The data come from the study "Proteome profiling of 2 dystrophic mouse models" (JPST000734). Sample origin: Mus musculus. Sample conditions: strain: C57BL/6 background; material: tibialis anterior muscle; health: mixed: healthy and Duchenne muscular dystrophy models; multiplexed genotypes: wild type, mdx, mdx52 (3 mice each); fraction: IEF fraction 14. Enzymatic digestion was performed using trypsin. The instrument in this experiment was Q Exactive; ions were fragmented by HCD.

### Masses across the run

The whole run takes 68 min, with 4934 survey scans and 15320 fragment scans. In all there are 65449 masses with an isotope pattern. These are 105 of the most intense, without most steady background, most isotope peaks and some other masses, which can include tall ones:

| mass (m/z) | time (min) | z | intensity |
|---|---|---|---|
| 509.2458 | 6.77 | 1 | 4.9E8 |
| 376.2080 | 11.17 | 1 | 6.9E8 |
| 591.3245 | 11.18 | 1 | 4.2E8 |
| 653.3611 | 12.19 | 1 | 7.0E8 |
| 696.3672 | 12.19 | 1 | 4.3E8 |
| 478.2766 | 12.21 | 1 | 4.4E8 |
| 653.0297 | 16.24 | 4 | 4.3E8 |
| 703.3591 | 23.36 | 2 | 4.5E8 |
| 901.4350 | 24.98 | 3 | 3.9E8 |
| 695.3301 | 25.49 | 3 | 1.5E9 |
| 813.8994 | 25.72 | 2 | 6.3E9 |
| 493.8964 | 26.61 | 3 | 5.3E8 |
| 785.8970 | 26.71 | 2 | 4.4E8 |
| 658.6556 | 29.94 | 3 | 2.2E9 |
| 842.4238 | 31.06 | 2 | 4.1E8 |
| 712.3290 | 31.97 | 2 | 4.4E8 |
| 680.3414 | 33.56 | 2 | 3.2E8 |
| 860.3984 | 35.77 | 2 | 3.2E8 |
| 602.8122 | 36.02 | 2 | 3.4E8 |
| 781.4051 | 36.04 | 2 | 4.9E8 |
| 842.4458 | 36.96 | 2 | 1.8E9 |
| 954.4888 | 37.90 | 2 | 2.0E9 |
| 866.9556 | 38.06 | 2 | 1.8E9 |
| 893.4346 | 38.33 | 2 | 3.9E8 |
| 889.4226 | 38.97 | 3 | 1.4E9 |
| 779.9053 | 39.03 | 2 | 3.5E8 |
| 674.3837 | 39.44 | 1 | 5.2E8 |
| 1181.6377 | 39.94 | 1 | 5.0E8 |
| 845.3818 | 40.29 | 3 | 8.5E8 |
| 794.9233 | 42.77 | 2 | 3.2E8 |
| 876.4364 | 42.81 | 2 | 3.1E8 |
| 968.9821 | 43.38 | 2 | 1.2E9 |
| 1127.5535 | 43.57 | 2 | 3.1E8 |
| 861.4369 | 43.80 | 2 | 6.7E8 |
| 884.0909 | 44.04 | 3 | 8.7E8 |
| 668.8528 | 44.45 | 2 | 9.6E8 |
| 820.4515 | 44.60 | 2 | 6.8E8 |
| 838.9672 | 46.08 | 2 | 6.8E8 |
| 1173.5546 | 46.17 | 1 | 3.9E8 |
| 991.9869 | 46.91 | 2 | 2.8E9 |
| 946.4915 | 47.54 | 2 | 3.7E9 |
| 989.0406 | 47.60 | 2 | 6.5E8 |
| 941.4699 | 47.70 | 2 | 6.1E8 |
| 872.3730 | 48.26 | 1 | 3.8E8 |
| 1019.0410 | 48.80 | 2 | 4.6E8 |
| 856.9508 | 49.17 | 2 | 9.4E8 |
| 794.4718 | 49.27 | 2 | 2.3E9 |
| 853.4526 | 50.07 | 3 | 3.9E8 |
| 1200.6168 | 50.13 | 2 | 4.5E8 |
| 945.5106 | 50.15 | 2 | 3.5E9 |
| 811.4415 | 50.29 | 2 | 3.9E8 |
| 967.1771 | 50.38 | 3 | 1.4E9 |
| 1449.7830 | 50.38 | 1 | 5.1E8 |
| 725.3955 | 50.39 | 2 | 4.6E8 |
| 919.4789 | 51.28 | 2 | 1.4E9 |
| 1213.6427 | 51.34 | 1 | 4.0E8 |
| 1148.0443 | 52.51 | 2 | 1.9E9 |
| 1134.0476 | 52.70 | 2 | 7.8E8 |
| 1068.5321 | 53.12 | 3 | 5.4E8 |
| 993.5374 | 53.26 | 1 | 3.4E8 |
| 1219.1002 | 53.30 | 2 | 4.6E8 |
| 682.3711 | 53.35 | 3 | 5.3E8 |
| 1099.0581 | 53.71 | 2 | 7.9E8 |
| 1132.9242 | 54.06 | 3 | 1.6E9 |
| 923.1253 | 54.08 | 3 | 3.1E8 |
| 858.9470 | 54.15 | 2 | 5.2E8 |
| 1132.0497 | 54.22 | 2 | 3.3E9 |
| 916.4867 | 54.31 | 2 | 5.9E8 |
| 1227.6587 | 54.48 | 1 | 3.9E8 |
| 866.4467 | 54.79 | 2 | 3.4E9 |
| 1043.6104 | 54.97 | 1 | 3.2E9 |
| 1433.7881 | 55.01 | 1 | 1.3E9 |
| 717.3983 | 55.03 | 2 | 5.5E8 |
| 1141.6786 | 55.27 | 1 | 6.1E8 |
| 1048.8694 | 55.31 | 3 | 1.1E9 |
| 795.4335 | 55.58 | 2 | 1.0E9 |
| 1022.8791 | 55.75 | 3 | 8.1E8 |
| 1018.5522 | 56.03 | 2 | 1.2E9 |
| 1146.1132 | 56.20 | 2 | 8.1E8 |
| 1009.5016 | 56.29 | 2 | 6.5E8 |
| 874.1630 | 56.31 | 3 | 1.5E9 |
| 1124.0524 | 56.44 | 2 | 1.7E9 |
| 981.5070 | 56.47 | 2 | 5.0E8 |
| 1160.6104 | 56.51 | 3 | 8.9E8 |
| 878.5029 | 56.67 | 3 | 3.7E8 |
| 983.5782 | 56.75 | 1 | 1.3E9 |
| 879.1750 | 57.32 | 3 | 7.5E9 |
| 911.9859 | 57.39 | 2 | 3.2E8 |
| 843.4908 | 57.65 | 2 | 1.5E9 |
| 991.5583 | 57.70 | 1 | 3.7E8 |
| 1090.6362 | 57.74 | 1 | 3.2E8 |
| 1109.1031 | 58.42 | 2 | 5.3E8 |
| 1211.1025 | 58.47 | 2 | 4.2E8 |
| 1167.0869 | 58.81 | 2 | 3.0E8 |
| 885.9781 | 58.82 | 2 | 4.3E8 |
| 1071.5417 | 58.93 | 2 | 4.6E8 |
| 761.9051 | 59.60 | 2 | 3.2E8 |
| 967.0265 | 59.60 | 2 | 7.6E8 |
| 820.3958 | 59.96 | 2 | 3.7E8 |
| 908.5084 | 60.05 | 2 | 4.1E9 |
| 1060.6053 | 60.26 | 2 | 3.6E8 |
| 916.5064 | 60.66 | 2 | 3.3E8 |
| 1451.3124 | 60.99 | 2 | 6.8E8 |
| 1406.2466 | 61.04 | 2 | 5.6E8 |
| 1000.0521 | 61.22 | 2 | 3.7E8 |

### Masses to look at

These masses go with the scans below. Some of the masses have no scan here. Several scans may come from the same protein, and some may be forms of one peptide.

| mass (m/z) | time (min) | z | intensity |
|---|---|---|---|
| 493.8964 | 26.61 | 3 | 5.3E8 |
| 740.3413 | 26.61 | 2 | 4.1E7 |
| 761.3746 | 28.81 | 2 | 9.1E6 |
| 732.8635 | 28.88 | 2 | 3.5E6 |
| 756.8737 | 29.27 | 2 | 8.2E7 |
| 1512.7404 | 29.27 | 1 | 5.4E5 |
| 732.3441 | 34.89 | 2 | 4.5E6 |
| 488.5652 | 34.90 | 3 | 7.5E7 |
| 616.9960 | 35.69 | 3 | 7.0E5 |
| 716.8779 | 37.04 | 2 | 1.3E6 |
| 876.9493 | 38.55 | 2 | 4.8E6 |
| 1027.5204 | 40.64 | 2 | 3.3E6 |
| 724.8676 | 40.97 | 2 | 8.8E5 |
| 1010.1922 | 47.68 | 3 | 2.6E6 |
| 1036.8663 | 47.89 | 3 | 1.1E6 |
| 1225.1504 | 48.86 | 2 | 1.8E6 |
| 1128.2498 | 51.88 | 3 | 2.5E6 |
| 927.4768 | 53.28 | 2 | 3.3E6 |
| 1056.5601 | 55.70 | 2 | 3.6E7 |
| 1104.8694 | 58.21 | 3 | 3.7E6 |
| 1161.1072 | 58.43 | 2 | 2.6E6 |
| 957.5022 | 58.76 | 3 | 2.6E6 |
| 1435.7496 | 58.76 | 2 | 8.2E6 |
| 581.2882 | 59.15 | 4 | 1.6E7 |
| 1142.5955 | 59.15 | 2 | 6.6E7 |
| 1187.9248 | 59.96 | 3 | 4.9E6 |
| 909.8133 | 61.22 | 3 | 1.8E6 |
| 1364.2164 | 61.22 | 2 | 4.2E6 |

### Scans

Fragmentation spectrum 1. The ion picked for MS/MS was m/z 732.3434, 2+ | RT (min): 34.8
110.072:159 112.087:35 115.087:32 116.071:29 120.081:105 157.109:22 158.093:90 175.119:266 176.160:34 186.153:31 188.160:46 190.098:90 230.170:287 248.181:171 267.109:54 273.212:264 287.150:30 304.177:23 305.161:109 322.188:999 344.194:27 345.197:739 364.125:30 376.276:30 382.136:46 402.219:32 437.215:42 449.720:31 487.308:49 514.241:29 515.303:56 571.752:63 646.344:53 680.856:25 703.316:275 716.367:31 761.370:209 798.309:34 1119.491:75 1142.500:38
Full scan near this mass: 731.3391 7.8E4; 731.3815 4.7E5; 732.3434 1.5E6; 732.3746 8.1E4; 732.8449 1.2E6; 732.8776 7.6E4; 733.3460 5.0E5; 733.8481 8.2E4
Putative peptide: (+229.16)-N(+0.98)GLMDHEDFR (very high)
From: Alpha-actinin-2 (Actn2, Q9JI91)
Peak labels:
- imm H, 110.072
- imm R-NH3, 112.087
- imm F, 120.081
- y(1)-H2O, 157.109
- y(1)-NH3, 158.093
- y(1), 175.119
- tag ion, 230.170
- int HE, 267.109
- y(2)-H2O, 304.177
- y(2)-NH3, 305.161
- y(2), 322.188
- b(1), 345.197
- int DHE-H2O, 364.125
- int DHE, 382.136
- b(2), 402.219
- y(3), 437.215
- b(6)²⁺, 449.720
- a(3), 487.308
- b(7)²⁺, 514.241
- b(3), 515.303
- b(8)²⁺, 571.752
- b(4), 646.344
- y(5), 703.316
- b(5), 761.370
- y(9), 1119.491
- b(8), 1142.500

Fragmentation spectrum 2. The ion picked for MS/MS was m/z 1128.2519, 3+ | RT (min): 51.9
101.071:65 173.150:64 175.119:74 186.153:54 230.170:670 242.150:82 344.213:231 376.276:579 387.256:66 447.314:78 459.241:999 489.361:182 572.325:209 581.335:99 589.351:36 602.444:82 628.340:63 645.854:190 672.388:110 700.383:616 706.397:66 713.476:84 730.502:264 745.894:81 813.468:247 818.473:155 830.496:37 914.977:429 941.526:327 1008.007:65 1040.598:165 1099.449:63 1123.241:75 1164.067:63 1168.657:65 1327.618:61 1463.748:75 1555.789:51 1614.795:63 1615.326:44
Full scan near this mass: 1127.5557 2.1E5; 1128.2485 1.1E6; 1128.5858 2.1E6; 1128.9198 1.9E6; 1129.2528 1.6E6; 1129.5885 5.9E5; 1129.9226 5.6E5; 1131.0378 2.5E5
Putative peptide: (+229.16)-NDLQLQVQAEADGLAD(-18.01)AEERC(+57.02)DQLIK(+229.16) (moderate); alternatively (+229.16)-NDLQLQVQAEAD(-18.01)GLADAEERC(+57.02)DQLIK(+229.16) (very low)
The doubt is over which residue is modified.
From: Myosin-4 (Myh4, Q5SX39), if the peptide is right
Peak labels (best match):
- imm Q, 101.071
- tag ion, 230.170
- int LQ, 242.150
- b(1), 344.213
- y(1), 376.276
- b(2), 459.241
- y(2), 489.361
- b(3), 572.325
- y(7)²⁺, 581.335
- y(3), 602.444
- y(8)²⁺, 645.854
- a(4), 672.388
- b(4), 700.383
- y(4)-NH3, 713.476
- y(4), 730.502
- y(10)²⁺, 745.894
- b(5), 813.468
- y(14)²⁺, 914.977
- b(6), 941.526
- y(16)²⁺, 1008.007
- b(7), 1040.598
- b(8), 1168.657

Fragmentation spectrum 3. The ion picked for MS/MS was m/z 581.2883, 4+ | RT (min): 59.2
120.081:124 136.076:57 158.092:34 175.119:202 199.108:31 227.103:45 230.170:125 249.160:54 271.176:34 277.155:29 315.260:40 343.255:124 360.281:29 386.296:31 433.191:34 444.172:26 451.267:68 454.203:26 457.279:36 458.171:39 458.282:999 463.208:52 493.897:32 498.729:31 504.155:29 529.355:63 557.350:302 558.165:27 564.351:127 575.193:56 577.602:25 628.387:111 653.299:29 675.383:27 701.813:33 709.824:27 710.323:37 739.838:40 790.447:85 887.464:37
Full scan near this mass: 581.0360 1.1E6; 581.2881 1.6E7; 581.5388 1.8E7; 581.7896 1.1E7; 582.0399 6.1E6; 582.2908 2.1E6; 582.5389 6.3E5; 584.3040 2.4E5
Putative peptide: (+229.16)-LDVATDNFFQNPELYIR and a calcium ion in place of two protons (+37.947 Da), position not fixed by the fragments (high)
From: DCN1-like protein 1 (Dcun1d1, Q9QZ73)
Peak labels:
- imm F, 120.081
- imm Y, 136.076
- y(1)-NH3, 158.092
- y(1), 175.119
- tag ion, 230.170
- int LY-CO, 249.160
- y(2)-NH3, 271.176
- int LY, 277.155
- a(1), 315.260
- b(1), 343.255
- y(3), 451.267
- b(2), 458.282
- y(7)-NH3²⁺, 463.208
- a(3), 529.355
- b(3), 557.350
- y(4), 564.351
- b(4), 628.387
- y(11)²⁺, 739.838

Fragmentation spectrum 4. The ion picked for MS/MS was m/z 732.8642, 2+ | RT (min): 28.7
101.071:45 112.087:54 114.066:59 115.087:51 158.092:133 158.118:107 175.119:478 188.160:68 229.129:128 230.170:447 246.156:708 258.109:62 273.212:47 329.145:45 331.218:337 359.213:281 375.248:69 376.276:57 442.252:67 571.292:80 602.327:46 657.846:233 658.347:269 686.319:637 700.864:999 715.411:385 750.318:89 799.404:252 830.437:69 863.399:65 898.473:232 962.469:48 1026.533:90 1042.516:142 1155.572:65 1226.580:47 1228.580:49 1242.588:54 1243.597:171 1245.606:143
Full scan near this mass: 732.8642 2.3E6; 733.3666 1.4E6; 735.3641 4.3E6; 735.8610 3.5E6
Putative peptide: (+229.16)-EM(+15.99)EDIVQEAR (very high)
From: Myosin-4 (Myh4, Q5SX39) (or a close relative)
Peak labels:
- imm Q, 101.071
- imm R-NH3, 112.087
- y(1)-NH3, 158.092
- y(1), 175.119
- y(2)-NH3, 229.129
- tag ion, 230.170
- y(2), 246.156
- int QEA, 329.145
- a(1), 331.218
- b(1), 359.213
- b(2)-CH4SO, 442.252
- b(3)-CH4SO, 571.292
- y(5), 602.327
- b(4)-CH4SO, 686.319
- prec-CH4SO²⁺, 700.864
- y(6), 715.411
- b(4), 750.318
- b(5)-CH4SO, 799.404
- y(7), 830.437
- b(5), 863.399
- b(6)-CH4SO, 898.473
- b(6), 962.469
- b(7)-CH4SO, 1026.533
- y(9)-CH4SO, 1042.516
- b(8)-CH4SO, 1155.572

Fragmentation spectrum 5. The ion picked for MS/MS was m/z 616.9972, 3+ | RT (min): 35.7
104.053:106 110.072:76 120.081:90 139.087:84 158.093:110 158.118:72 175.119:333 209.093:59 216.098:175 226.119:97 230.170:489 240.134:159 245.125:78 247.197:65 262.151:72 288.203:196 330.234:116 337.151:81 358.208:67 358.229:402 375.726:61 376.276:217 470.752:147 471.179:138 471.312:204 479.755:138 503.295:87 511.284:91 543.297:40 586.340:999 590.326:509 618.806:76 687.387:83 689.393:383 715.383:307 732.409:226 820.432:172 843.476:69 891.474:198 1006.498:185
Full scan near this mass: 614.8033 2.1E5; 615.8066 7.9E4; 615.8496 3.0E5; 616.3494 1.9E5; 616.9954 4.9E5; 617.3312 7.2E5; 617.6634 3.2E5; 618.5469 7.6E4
Putative peptide: QLDEK(+229.16)DAMVSQLSR (very high)
From: Myosin-4 (Myh4, Q5SX39)
Peak labels:
- imm M, 104.053
- y(1)-NH3, 158.093
- y(1), 175.119
- tag ion, 230.170
- y(2)-NH3, 245.125
- y(2), 262.151
- y(3)-NH3, 358.208
- b(6)-H2O²⁺, 470.752
- b(6)²⁺, 479.755
- y(4), 503.295
- y(5), 590.326
- y(6), 689.393
- y(7), 820.432
- b(5), 843.476
- y(8), 891.474
- y(9), 1006.498

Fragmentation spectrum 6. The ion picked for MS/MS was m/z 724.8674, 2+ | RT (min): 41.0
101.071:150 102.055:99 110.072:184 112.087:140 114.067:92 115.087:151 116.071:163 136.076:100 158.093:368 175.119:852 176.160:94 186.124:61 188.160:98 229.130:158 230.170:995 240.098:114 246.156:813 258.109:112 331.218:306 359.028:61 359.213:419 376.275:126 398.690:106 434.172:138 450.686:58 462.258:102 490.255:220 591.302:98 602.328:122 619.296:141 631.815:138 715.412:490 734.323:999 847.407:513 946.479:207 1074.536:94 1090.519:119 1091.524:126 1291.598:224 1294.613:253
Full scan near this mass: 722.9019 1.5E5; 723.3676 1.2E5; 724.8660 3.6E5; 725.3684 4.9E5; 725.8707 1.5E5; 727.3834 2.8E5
Compared with scan 4, the neutral mass is about 15.99 Da lighter. Recurring here: scan 4's b(1), y(1), y(2), y(5) and y(6). Moved by the same mass: scan 4's b(4) to 734.323, b(5) to 847.407, b(6) to 946.479.
Putative peptide: (+229.16)-EMEDIVQEAR (very high)
From: Myosin-4 (Myh4, Q5SX39) (or a close relative)
Peak labels:
- imm Q, 101.071
- imm E, 102.055
- imm R-NH3, 112.087
- y(1)-NH3, 158.093
- y(1), 175.119
- y(2)-NH3, 229.130
- tag ion, 230.170
- int QE-H2O, 240.098
- y(2), 246.156
- int QE, 258.109
- a(1), 331.218
- b(1), 359.213
- a(2), 462.258
- b(2), 490.255
- a(3), 591.302
- y(5), 602.328
- b(3), 619.296
- y(6), 715.412
- b(4), 734.323
- b(5), 847.407
- b(6), 946.479
- b(7), 1074.536
- y(9), 1090.519
- y(9)+i, 1091.524

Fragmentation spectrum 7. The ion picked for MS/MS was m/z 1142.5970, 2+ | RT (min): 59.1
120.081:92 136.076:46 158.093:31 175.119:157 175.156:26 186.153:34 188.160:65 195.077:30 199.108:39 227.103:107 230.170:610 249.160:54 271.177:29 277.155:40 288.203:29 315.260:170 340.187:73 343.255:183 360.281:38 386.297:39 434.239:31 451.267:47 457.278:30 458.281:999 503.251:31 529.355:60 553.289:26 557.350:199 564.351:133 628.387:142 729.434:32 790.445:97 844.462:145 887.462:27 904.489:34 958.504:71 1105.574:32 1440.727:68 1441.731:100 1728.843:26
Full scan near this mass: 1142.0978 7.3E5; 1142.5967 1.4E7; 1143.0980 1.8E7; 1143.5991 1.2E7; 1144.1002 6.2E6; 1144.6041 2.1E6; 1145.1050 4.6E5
Against scan 3, the neutral mass is about 37.94 Da lighter. Shared peaks include that scan's b(1), b(2), b(3), b(4), y(1), y(3) and y(4).
Putative peptide: (+229.16)-LDVATDNFFQNPELYIR (very high)
From: DCN1-like protein 1 (Dcun1d1, Q9QZ73)
Peak labels:
- imm F, 120.081
- imm Y, 136.076
- y(1)-NH3, 158.093
- y(1), 175.119
- int PE-CO, 199.108
- int PE, 227.103
- tag ion, 230.170
- int LY-CO, 249.160
- y(2)-NH3, 271.177
- int LY, 277.155
- y(2), 288.203
- a(1), 315.260
- int PEL, 340.187
- b(1), 343.255
- y(3)-NH3, 434.239
- y(3), 451.267
- b(2), 458.281
- int PELY, 503.251
- a(3), 529.355
- b(3), 557.350
- y(4), 564.351
- b(4), 628.387
- b(5), 729.434
- y(6), 790.445
- b(6), 844.462
- y(7)-NH3, 887.462
- y(7), 904.489
- b(7), 958.504
- b(8), 1105.574
- y(11), 1440.727
- y(11)+i, 1441.731

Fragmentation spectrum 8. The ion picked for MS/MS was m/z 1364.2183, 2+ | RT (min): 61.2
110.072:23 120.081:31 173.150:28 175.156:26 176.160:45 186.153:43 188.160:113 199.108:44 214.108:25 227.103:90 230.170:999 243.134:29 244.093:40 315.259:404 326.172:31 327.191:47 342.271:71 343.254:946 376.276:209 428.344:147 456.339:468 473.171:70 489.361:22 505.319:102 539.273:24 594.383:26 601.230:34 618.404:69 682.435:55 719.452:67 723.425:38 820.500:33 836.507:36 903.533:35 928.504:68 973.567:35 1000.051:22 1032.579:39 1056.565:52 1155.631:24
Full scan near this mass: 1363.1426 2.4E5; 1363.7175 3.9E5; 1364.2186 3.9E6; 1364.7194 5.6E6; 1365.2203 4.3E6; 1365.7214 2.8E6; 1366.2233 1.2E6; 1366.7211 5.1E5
Putative peptide: (+229.16)-LIPEMDQVFTEVEM(+15.99)TTLEK(+229.16) (very high)
From: Hypoxia up-regulated protein 1 (Hyou1, Q9JKR6)
Peak labels:
- imm F, 120.081
- int PE-CO, 199.108
- int PE, 227.103
- tag ion, 230.170
- int LE, 243.134
- int DQ, 244.093
- a(1), 315.259
- b(1), 343.254
- y(1), 376.276
- a(2), 428.344
- b(2), 456.339
- int PEMD, 473.171
- y(2), 505.319
- int PEMDQ, 601.230
- y(3), 618.404
- b(4), 682.435
- y(4), 719.452
- y(5), 820.500
- y(6)-CH4SO, 903.533
- b(6), 928.504
- y(7)-CH4SO, 1032.579
- b(7), 1056.565
- b(8), 1155.631

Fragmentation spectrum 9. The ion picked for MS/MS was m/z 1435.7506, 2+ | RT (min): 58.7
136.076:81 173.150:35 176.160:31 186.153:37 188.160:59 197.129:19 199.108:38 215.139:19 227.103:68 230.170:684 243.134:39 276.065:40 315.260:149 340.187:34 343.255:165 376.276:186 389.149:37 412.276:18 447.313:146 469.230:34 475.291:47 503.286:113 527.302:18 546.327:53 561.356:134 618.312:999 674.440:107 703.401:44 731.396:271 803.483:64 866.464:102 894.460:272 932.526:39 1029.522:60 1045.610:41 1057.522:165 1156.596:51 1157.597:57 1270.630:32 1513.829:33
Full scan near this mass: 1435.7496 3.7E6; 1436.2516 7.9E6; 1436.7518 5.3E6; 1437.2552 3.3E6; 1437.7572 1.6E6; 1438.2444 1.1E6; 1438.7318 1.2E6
Putative peptide: (+229.16)-LC(+57.02)DLYYVNSPELELEELNAK(+229.16) (very high)
From: [Pyruvate dehydrogenase (acetyl-transferring)] kinase isozyme 1, mitochondrial (Pdk1, Q8BFP9)
Peak labels:
- imm Y, 136.076
- int PE-CO, 199.108
- int EL-CO, 215.139
- int PE, 227.103
- tag ion, 230.170
- int EL, 243.134
- int C(+57.02)D, 276.065
- a(1), 315.260
- int PEL, 340.187
- b(1), 343.255
- y(1), 376.276
- int C(+57.02)DL, 389.149
- y(2), 447.313
- int PELE, 469.230
- a(2), 475.291
- b(2), 503.286
- y(3), 561.356
- b(3), 618.312
- y(4), 674.440
- a(4), 703.401
- b(4), 731.396
- y(5), 803.483
- a(5), 866.464
- b(5), 894.460
- y(6), 932.526
- a(6), 1029.522
- y(7), 1045.610
- b(6), 1057.522
- b(7), 1156.596
- b(7)+i, 1157.597
- b(8), 1270.630
- y(11), 1513.829

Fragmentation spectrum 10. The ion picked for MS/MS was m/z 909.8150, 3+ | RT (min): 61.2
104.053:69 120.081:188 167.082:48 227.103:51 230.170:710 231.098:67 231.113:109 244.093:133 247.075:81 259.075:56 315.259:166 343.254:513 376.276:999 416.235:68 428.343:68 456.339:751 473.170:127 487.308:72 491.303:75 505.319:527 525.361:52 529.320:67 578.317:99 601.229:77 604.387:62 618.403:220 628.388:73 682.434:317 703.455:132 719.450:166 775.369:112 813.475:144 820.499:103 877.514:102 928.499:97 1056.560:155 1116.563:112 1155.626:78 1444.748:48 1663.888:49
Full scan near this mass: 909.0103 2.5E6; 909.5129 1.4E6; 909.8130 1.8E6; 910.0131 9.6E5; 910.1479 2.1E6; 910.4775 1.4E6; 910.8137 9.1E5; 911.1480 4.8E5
The same neutral mass as scan 8, at another charge and at about the same time. Recurring here: scan 8's b(6), b(7), b(8), y(1), y(2), y(3), y(4) and y(5).
Putative peptide: (+229.16)-LIPEMDQVFTEVEM(+15.99)TTLEK(+229.16) (very high)
From: Hypoxia up-regulated protein 1 (Hyou1, Q9JKR6)
Peak labels:
- imm M, 104.053
- imm F, 120.081
- int PE, 227.103
- tag ion, 230.170
- int TE, 231.098
- int DQ, 244.093
- int MD, 247.075
- a(1), 315.259
- b(1), 343.254
- y(1), 376.276
- a(2), 428.343
- b(2), 456.339
- int PEMD, 473.170
- y(2)-H2O, 487.308
- y(2), 505.319
- int PEMDQ, 601.229
- y(3), 618.403
- b(4), 682.434
- y(4), 719.450
- b(5), 813.475
- y(5), 820.499
- b(6), 928.499
- b(7), 1056.560
- b(8), 1155.626

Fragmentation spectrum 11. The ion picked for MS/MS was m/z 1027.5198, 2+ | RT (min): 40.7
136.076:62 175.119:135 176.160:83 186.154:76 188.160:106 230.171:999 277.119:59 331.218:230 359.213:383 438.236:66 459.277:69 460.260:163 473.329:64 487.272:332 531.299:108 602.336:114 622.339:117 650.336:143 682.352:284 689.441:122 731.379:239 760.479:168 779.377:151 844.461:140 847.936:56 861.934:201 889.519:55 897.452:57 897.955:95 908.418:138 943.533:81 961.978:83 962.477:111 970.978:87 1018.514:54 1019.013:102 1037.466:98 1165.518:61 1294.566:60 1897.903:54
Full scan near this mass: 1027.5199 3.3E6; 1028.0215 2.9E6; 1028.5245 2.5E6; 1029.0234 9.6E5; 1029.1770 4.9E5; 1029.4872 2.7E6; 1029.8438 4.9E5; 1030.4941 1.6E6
Putative peptide: (+229.16)-EQYEEEQEAK(+229.16)AEL (very high)
From: Myosin-4 (Myh4, Q5SX39) (or a close relative)
Peak labels:
- imm Y, 136.076
- tag ion, 230.171
- a(1), 331.218
- b(1), 359.213
- a(2), 459.277
- b(2), 487.272
- a(3), 622.339
- b(3), 650.336
- y(4), 689.441
- y(5), 760.479
- b(4), 779.377
- b(10)²⁺, 861.934
- y(6), 889.519
- b(11)²⁺, 897.452
- b(11)²⁺+i, 897.955
- b(5), 908.418
- b(12)²⁺, 961.978
- b(12)²⁺+i, 962.477
- prec-H2O²⁺, 1018.514
- prec-NH3²⁺, 1019.013
- b(6), 1037.466
- b(7), 1165.518
- b(8), 1294.566

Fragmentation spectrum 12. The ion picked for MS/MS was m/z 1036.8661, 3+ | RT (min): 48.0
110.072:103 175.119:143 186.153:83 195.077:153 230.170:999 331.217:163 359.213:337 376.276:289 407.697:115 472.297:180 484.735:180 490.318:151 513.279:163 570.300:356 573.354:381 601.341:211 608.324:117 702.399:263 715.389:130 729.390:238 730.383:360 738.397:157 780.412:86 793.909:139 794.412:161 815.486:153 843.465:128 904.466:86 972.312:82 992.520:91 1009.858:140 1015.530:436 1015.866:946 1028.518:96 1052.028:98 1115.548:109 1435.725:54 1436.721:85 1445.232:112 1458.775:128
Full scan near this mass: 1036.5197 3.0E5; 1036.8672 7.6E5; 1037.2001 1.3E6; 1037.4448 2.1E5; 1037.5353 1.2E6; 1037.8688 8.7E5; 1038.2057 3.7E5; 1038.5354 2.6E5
Putative peptide: (+229.16)-ELEEISERLEEAGGATSAQIEM(+15.99)NK(+229.16) (high)
From: Myosin-4 (Myh4, Q5SX39) (or a close relative)
Peak labels:
- tag ion, 230.170
- a(1), 331.217
- b(1), 359.213
- y(1), 376.276
- b(2), 472.297
- y(2), 490.318
- y(3)-CH4SO, 573.354
- b(3), 601.341
- b(8)²⁺, 608.324
- y(4)-CH4SO, 702.399
- b(10)²⁺, 729.390
- b(4), 730.383
- b(11)²⁺, 793.909
- b(11)²⁺+i, 794.412
- y(5)-CH4SO, 815.486
- b(5), 843.465
- prec-CH4SO³⁺, 1015.530
- prec-CH4SO³⁺+i, 1015.866
- b(19)²⁺, 1115.548
- y(13)-CH4SO, 1458.775

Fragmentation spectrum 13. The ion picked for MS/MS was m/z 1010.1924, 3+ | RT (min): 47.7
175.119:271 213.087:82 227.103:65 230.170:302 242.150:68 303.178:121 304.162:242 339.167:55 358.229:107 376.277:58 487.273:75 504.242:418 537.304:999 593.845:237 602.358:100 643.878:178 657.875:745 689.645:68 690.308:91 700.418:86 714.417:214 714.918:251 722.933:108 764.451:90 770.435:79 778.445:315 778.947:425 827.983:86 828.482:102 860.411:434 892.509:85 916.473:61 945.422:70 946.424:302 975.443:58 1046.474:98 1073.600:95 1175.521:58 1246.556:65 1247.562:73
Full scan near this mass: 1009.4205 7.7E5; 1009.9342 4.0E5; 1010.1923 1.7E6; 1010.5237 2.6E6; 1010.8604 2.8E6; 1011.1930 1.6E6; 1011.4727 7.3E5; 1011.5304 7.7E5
Putative peptide: (+229.16)-QEK(+229.16)NDLQLQVQAEADGLADAEER (very high)
From: Myosin-4 (Myh4, Q5SX39)
Peak labels:
- y(1), 175.119
- tag ion, 230.170
- int LQ, 242.150
- y(2), 304.162
- b(1), 358.229
- b(2), 487.273
- y(4), 504.242
- b(5)²⁺, 537.304
- b(6)²⁺, 593.845
- b(7)²⁺, 657.875
- y(6), 690.308
- int K(+229.16)NDL, 700.418
- b(8)²⁺, 714.417
- b(8)²⁺+i, 714.918
- b(9)²⁺, 778.445
- b(9)²⁺+i, 778.947
- b(10)²⁺, 827.983
- b(10)²⁺+i, 828.482
- y(8), 860.411
- y(9), 975.443
- y(10), 1046.474
- b(5), 1073.600
- y(11), 1175.521
- y(12), 1246.556
- y(12)+i, 1247.562

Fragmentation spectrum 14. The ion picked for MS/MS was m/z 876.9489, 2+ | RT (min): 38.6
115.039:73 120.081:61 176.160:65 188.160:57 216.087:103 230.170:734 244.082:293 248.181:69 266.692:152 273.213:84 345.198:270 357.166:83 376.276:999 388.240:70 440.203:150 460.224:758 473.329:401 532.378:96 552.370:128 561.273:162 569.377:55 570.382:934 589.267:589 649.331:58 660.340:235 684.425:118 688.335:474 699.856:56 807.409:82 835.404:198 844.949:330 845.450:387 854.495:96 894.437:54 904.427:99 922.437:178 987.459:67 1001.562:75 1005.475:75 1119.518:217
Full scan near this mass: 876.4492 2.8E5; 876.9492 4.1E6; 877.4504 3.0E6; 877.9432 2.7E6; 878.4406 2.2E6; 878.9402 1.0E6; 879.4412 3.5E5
Putative peptide: (+229.16)-DDQ(+0.98)VFSM(+15.99)NPPK(+229.16) (very high)
From: Myosin-4 (Myh4, Q5SX39)
Peak labels:
- imm F, 120.081
- tag ion, 230.170
- b(1), 345.198
- y(1), 376.276
- b(2), 460.224
- y(2), 473.329
- y(3)-H2O, 552.370
- a(3), 561.273
- y(3), 570.382
- b(3), 589.267
- a(4), 660.340
- y(4), 684.425
- b(4), 688.335
- a(5), 807.409
- b(5), 835.404
- prec-CH4SO²⁺, 844.949
- prec-CH4SO²⁺+i, 845.450
- y(6)-CH4SO, 854.495
- a(6), 894.437
- b(6)-H2O, 904.427
- b(6), 922.437
- y(7)-CH4SO, 1001.562
- b(7)-CH4SO, 1005.475
- b(8)-CH4SO, 1119.518

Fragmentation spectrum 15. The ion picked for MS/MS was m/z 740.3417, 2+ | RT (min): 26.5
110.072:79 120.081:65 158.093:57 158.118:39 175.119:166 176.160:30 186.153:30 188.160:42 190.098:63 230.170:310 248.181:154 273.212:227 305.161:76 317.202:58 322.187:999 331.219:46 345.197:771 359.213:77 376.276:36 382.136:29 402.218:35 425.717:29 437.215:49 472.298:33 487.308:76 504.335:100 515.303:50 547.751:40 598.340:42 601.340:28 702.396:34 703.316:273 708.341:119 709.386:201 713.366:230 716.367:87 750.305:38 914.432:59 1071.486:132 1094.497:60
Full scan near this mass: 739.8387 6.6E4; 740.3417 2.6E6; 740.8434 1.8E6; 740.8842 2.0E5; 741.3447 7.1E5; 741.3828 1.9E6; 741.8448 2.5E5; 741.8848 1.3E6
Compared with scan 1, the neutral mass is about 16.00 Da heavier. The peaks in common include scan 1's b(1), b(2), b(3), y(1), y(2), y(3) and y(5).
Putative peptide: (+229.16)-N(+0.98)GLM(+15.99)DHEDFR (very high)
From: Alpha-actinin-2 (Actn2, Q9JI91)
Peak labels:
- imm H, 110.072
- imm F, 120.081
- y(1)-NH3, 158.093
- y(1), 175.119
- tag ion, 230.170
- y(2)-NH3, 305.161
- a(1), 317.202
- y(2), 322.187
- b(1), 345.197
- int DHE, 382.136
- b(2), 402.218
- y(3), 437.215
- a(3), 487.308
- b(3), 515.303
- b(4)-CH4SO, 598.340
- y(5), 703.316
- prec-CH4SO²⁺, 708.341
- b(5)-CH4SO, 713.366
- b(6), 914.432
- y(9)-CH4SO, 1071.486
- b(8)-CH4SO, 1094.497

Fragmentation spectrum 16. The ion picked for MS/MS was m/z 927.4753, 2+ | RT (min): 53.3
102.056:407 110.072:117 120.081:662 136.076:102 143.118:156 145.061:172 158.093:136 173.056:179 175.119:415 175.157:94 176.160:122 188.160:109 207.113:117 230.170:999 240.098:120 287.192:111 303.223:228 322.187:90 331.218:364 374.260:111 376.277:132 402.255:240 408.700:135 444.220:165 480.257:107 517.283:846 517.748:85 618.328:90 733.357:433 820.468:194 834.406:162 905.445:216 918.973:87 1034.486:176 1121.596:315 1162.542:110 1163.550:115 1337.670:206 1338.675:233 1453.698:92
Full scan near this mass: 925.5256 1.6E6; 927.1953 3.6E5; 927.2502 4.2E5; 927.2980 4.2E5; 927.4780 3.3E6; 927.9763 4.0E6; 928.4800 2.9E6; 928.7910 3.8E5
Putative peptide: (+229.16)-TADTDTAEQVIASFR (very high)
From: Alpha-actinin-2 (Actn2, Q9JI91)
Peak labels:
- imm E, 102.056
- imm F, 120.081
- y(1)-NH3, 158.093
- y(1), 175.119
- tag ion, 230.170
- a(1), 303.223
- y(2), 322.187
- b(1), 331.218
- a(2), 374.260
- b(2), 402.255
- y(4), 480.257
- b(3), 517.283
- b(4), 618.328
- b(5), 733.357
- y(7), 820.468
- b(6), 834.406
- b(7), 905.445
- b(8), 1034.486
- y(10), 1121.596
- b(9), 1162.542
- b(9)+i, 1163.550
- y(12), 1337.670
- y(12)+i, 1338.675

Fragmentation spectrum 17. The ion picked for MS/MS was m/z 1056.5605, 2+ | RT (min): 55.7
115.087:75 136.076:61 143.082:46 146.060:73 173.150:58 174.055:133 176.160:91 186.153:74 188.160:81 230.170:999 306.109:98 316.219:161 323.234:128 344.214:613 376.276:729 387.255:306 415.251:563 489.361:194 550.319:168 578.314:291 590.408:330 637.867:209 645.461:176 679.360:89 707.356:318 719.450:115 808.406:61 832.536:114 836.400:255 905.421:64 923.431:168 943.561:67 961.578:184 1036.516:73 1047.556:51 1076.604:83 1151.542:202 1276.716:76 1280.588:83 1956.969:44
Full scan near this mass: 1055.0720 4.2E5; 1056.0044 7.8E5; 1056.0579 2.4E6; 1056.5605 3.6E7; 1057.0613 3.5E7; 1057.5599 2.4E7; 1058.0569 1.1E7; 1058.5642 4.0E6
Putative peptide: (+229.16)-NAYEESLDQ(+0.98)LETLK(+229.16) (very high)
From: Myosin-4 (Myh4, Q5SX39) (or a close relative)
Peak labels:
- imm Y, 136.076
- tag ion, 230.170
- a(1), 316.219
- b(1), 344.214
- y(1), 376.276
- a(2), 387.255
- b(2), 415.251
- y(2), 489.361
- a(3), 550.319
- b(3), 578.314
- y(3), 590.408
- a(4), 679.360
- b(4), 707.356
- y(4), 719.450
- a(5), 808.406
- y(5), 832.536
- b(5), 836.400
- b(6)-H2O, 905.421
- b(6), 923.431
- y(6)-H2O, 943.561
- y(6), 961.578
- b(7), 1036.516
- prec-H2O²⁺, 1047.556
- y(7), 1076.604
- b(8), 1151.542
- y(9), 1276.716
- b(9), 1280.588

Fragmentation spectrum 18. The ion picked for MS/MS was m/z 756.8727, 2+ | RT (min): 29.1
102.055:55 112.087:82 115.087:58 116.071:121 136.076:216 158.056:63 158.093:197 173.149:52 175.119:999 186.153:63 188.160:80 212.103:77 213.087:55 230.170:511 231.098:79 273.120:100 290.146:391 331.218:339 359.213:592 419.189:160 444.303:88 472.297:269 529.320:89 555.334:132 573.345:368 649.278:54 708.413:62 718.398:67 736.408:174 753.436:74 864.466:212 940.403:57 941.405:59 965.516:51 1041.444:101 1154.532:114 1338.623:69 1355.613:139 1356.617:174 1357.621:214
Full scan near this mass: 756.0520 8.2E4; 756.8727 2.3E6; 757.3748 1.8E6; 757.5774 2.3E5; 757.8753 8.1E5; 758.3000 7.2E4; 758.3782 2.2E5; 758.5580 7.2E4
Putative peptide: (+229.16)-ELTYQTEEDR (very high)
From: Myosin-4 (Myh4, Q5SX39) (or a close relative)
Peak labels:
- imm E, 102.055
- imm R-NH3, 112.087
- imm Y, 136.076
- y(1)-NH3, 158.093
- y(1), 175.119
- int TE-H2O, 213.087
- tag ion, 230.170
- int TE, 231.098
- y(2)-NH3, 273.120
- y(2), 290.146
- a(1), 331.218
- b(1), 359.213
- y(3), 419.189
- a(2), 444.303
- b(2), 472.297
- b(3)-H2O, 555.334
- b(3), 573.345
- y(5), 649.278
- a(4), 708.413
- b(4)-H2O, 718.398
- b(4), 736.408
- b(5), 864.466
- y(7), 940.403
- y(7)+i, 941.405
- b(6), 965.516
- y(8), 1041.444
- y(9), 1154.532
- b(9), 1338.623

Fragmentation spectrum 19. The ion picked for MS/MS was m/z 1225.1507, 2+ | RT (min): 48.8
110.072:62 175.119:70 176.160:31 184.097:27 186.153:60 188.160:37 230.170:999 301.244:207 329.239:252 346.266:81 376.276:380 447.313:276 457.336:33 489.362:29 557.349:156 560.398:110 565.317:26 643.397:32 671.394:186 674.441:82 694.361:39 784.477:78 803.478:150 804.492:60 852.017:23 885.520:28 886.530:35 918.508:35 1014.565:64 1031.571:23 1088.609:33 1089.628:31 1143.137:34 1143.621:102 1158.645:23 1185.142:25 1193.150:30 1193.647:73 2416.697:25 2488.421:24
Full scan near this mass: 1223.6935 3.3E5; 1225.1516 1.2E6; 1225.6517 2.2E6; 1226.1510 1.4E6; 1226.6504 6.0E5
Putative peptide: (+229.16)-VK(+100.02)NLTEEM(+15.99)AGLDENIAK(+229.16) (high)
From: Myosin-4 (Myh4, Q5SX39) (or a close relative)
Peak labels:
- tag ion, 230.170
- a(1), 301.244
- b(1), 329.239
- y(1), 376.276
- y(2), 447.313
- b(2), 557.349
- y(3), 560.398
- a(3), 643.397
- b(3), 671.394
- y(4), 674.441
- b(4), 784.477
- y(5), 803.478
- b(5), 885.520
- y(6), 918.508
- b(6), 1014.565
- y(8), 1088.609
- b(7), 1143.621
- prec-CH4SO²⁺, 1193.150
- prec-CH4SO²⁺+i, 1193.647

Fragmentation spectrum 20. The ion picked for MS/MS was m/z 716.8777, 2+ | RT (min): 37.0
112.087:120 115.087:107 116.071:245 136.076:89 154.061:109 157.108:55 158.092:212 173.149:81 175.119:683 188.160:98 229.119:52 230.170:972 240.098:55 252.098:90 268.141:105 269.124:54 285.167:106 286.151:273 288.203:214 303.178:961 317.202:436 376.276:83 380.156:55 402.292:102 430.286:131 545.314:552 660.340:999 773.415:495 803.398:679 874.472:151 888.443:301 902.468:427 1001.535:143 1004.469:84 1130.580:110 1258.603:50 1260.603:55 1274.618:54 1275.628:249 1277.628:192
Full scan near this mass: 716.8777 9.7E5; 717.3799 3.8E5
Putative peptide: (+229.16)-SIDDE(+14.02)VVEQR (high)
From: 5'-AMP-activated protein kinase catalytic subunit alpha-2 (Prkaa2, Q8BRK8)
Peak labels:
- imm R-NH3, 112.087
- y(1)-H2O, 157.108
- y(1)-NH3, 158.092
- y(1), 175.119
- int ID, 229.119
- tag ion, 230.170
- y(2)-H2O, 285.167
- y(2)-NH3, 286.151
- y(2), 303.178
- b(1), 317.202
- a(2), 402.292
- b(2), 430.286
- b(3), 545.314
- b(4), 660.340
- y(6), 773.415
- b(5), 803.398
- a(6), 874.472
- y(7), 888.443
- b(6), 902.468
- b(7), 1001.535
- b(8), 1130.580

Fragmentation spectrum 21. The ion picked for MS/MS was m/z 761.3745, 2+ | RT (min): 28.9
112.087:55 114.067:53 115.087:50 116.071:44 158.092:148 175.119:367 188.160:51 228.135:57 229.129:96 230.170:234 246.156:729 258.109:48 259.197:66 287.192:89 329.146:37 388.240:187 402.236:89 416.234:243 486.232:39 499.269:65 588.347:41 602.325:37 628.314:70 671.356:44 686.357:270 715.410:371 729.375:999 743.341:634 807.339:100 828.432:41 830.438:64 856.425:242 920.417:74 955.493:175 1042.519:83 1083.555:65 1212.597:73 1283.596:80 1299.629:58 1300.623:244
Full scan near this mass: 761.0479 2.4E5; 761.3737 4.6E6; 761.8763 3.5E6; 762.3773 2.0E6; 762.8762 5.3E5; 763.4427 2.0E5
Relative to scan 4, this peptide measures about 57.02 Da heavier. Recurring here: scan 4's y(1), y(2), y(5), y(6) and y(7). Shifted by that mass: scan 4's b(1) to 416.234 (b(2) here), b(4) to 807.339 (b(5) here), b(5) to 920.417 (b(6) here).
Putative peptide: (+229.16)-GEM(+15.99)EDIVQEAR (very high)
From: Myosin-4 (Myh4, Q5SX39) (or a close relative)
Peak labels:
- imm R-NH3, 112.087
- y(1)-NH3, 158.092
- y(1), 175.119
- int VQ, 228.135
- y(2)-NH3, 229.129
- tag ion, 230.170
- y(2), 246.156
- int QE, 258.109
- a(1), 259.197
- b(1), 287.192
- int QEA, 329.146
- a(2), 388.240
- b(2), 416.234
- y(4)-NH3, 486.232
- b(3)-CH4SO, 499.269
- y(5), 602.325
- b(4)-CH4SO, 628.314
- y(6), 715.410
- prec-CH4SO²⁺, 729.375
- b(5)-CH4SO, 743.341
- b(5), 807.339
- y(7), 830.438
- b(6)-CH4SO, 856.425
- b(6), 920.417
- b(7)-CH4SO, 955.493
- y(9)-CH4SO, 1042.519
- b(8)-CH4SO, 1083.555
- b(9)-CH4SO, 1212.597

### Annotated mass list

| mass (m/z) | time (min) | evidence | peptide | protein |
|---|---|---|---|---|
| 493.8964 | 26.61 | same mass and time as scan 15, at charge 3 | (+229.16)-N(+0.98)GLM(+15.99)DHEDFR | Actn2 |
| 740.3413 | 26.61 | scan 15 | (+229.16)-N(+0.98)GLM(+15.99)DHEDFR | Actn2 |
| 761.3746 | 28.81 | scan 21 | (+229.16)-GEM(+15.99)EDIVQEAR | Myh4 (or a close relative) |
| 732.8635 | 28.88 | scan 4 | (+229.16)-EM(+15.99)EDIVQEAR | Myh4 (or a close relative) |
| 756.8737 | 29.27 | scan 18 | (+229.16)-ELTYQTEEDR | Myh4 (or a close relative) |
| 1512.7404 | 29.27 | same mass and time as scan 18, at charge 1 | (+229.16)-ELTYQTEEDR | Myh4 (or a close relative) |
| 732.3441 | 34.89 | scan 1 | (+229.16)-N(+0.98)GLMDHEDFR | Actn2 |
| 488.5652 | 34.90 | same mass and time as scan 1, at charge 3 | (+229.16)-N(+0.98)GLMDHEDFR | Actn2 |
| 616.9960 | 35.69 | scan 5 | QLDEK(+229.16)DAMVSQLSR | Myh4 |
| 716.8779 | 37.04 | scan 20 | (+229.16)-SIDDE(+14.02)VVEQR | Prkaa2 |
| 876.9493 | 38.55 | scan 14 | (+229.16)-DDQ(+0.98)VFSM(+15.99)NPPK(+229.16) | Myh4 |
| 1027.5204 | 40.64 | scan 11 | (+229.16)-EQYEEEQEAK(+229.16)AEL | Myh4 (or a close relative) |
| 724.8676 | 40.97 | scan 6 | (+229.16)-EMEDIVQEAR | Myh4 (or a close relative) |
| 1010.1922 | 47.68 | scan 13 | (+229.16)-QEK(+229.16)NDLQLQVQAEADGLADAEER | Myh4 |
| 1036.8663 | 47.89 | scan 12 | (+229.16)-ELEEISERLEEAGGATSAQIEM(+15.99)NK(+229.16) | Myh4 (or a close relative) |
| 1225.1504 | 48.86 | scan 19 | (+229.16)-VK(+100.02)NLTEEM(+15.99)AGLDENIAK(+229.16) | Myh4 (or a close relative) |
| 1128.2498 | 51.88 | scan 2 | (+229.16)-NDLQLQVQAEADGLAD(-18.01)AEERC(+57.02)DQLIK(+229.16) (uncertain) | Myh4, if the peptide is right |
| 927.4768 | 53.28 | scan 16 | (+229.16)-TADTDTAEQVIASFR | Actn2 |
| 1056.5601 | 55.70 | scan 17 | (+229.16)-NAYEESLDQ(+0.98)LETLK(+229.16) | Myh4 (or a close relative) |
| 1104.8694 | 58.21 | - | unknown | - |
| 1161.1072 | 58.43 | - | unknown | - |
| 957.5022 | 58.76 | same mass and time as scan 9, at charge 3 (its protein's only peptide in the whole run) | (+229.16)-LC(+57.02)DLYYVNSPELELEELNAK(+229.16) | Pdk1 (rests on one peptide) |
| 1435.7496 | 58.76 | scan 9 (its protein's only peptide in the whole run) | (+229.16)-LC(+57.02)DLYYVNSPELELEELNAK(+229.16) | Pdk1 (rests on one peptide) |
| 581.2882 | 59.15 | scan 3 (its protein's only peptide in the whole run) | (+229.16)-LDVATDNFFQNPELYIR with a calcium ion in place of two protons (+37.947 Da) (unlocalised) | Dcun1d1 (rests on one peptide) |
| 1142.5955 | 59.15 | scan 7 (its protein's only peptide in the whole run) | (+229.16)-LDVATDNFFQNPELYIR | Dcun1d1 (rests on one peptide) |
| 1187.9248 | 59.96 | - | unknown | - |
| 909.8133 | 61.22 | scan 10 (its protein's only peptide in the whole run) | (+229.16)-LIPEMDQVFTEVEM(+15.99)TTLEK(+229.16) | Hyou1 (rests on one peptide) |
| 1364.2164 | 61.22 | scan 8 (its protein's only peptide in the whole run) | (+229.16)-LIPEMDQVFTEVEM(+15.99)TTLEK(+229.16) | Hyou1 (rests on one peptide) |

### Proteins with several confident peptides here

- Scans 1, 15 and 16: 2 peptides of Alpha-actinin-2 (Actn2, Q9JI91). These scans cover residues 770-779 and 822-836 of its 894 residues.
- Scans 4, 5, 6, 11, 12, 13, 14, 17, 18, 19 and 21: 10 peptides of Myosin-4 (Myh4, Q5SX39). These scans cover residues 74-84, 886-908, 979-995, 1146-1169, 1294-1307, 1349-1361, 1490-1503, 1743-1753 and 1853-1862 of its 1939 residues. 7 of the peptides could also come from a close relative. Scan 2 may belong here too.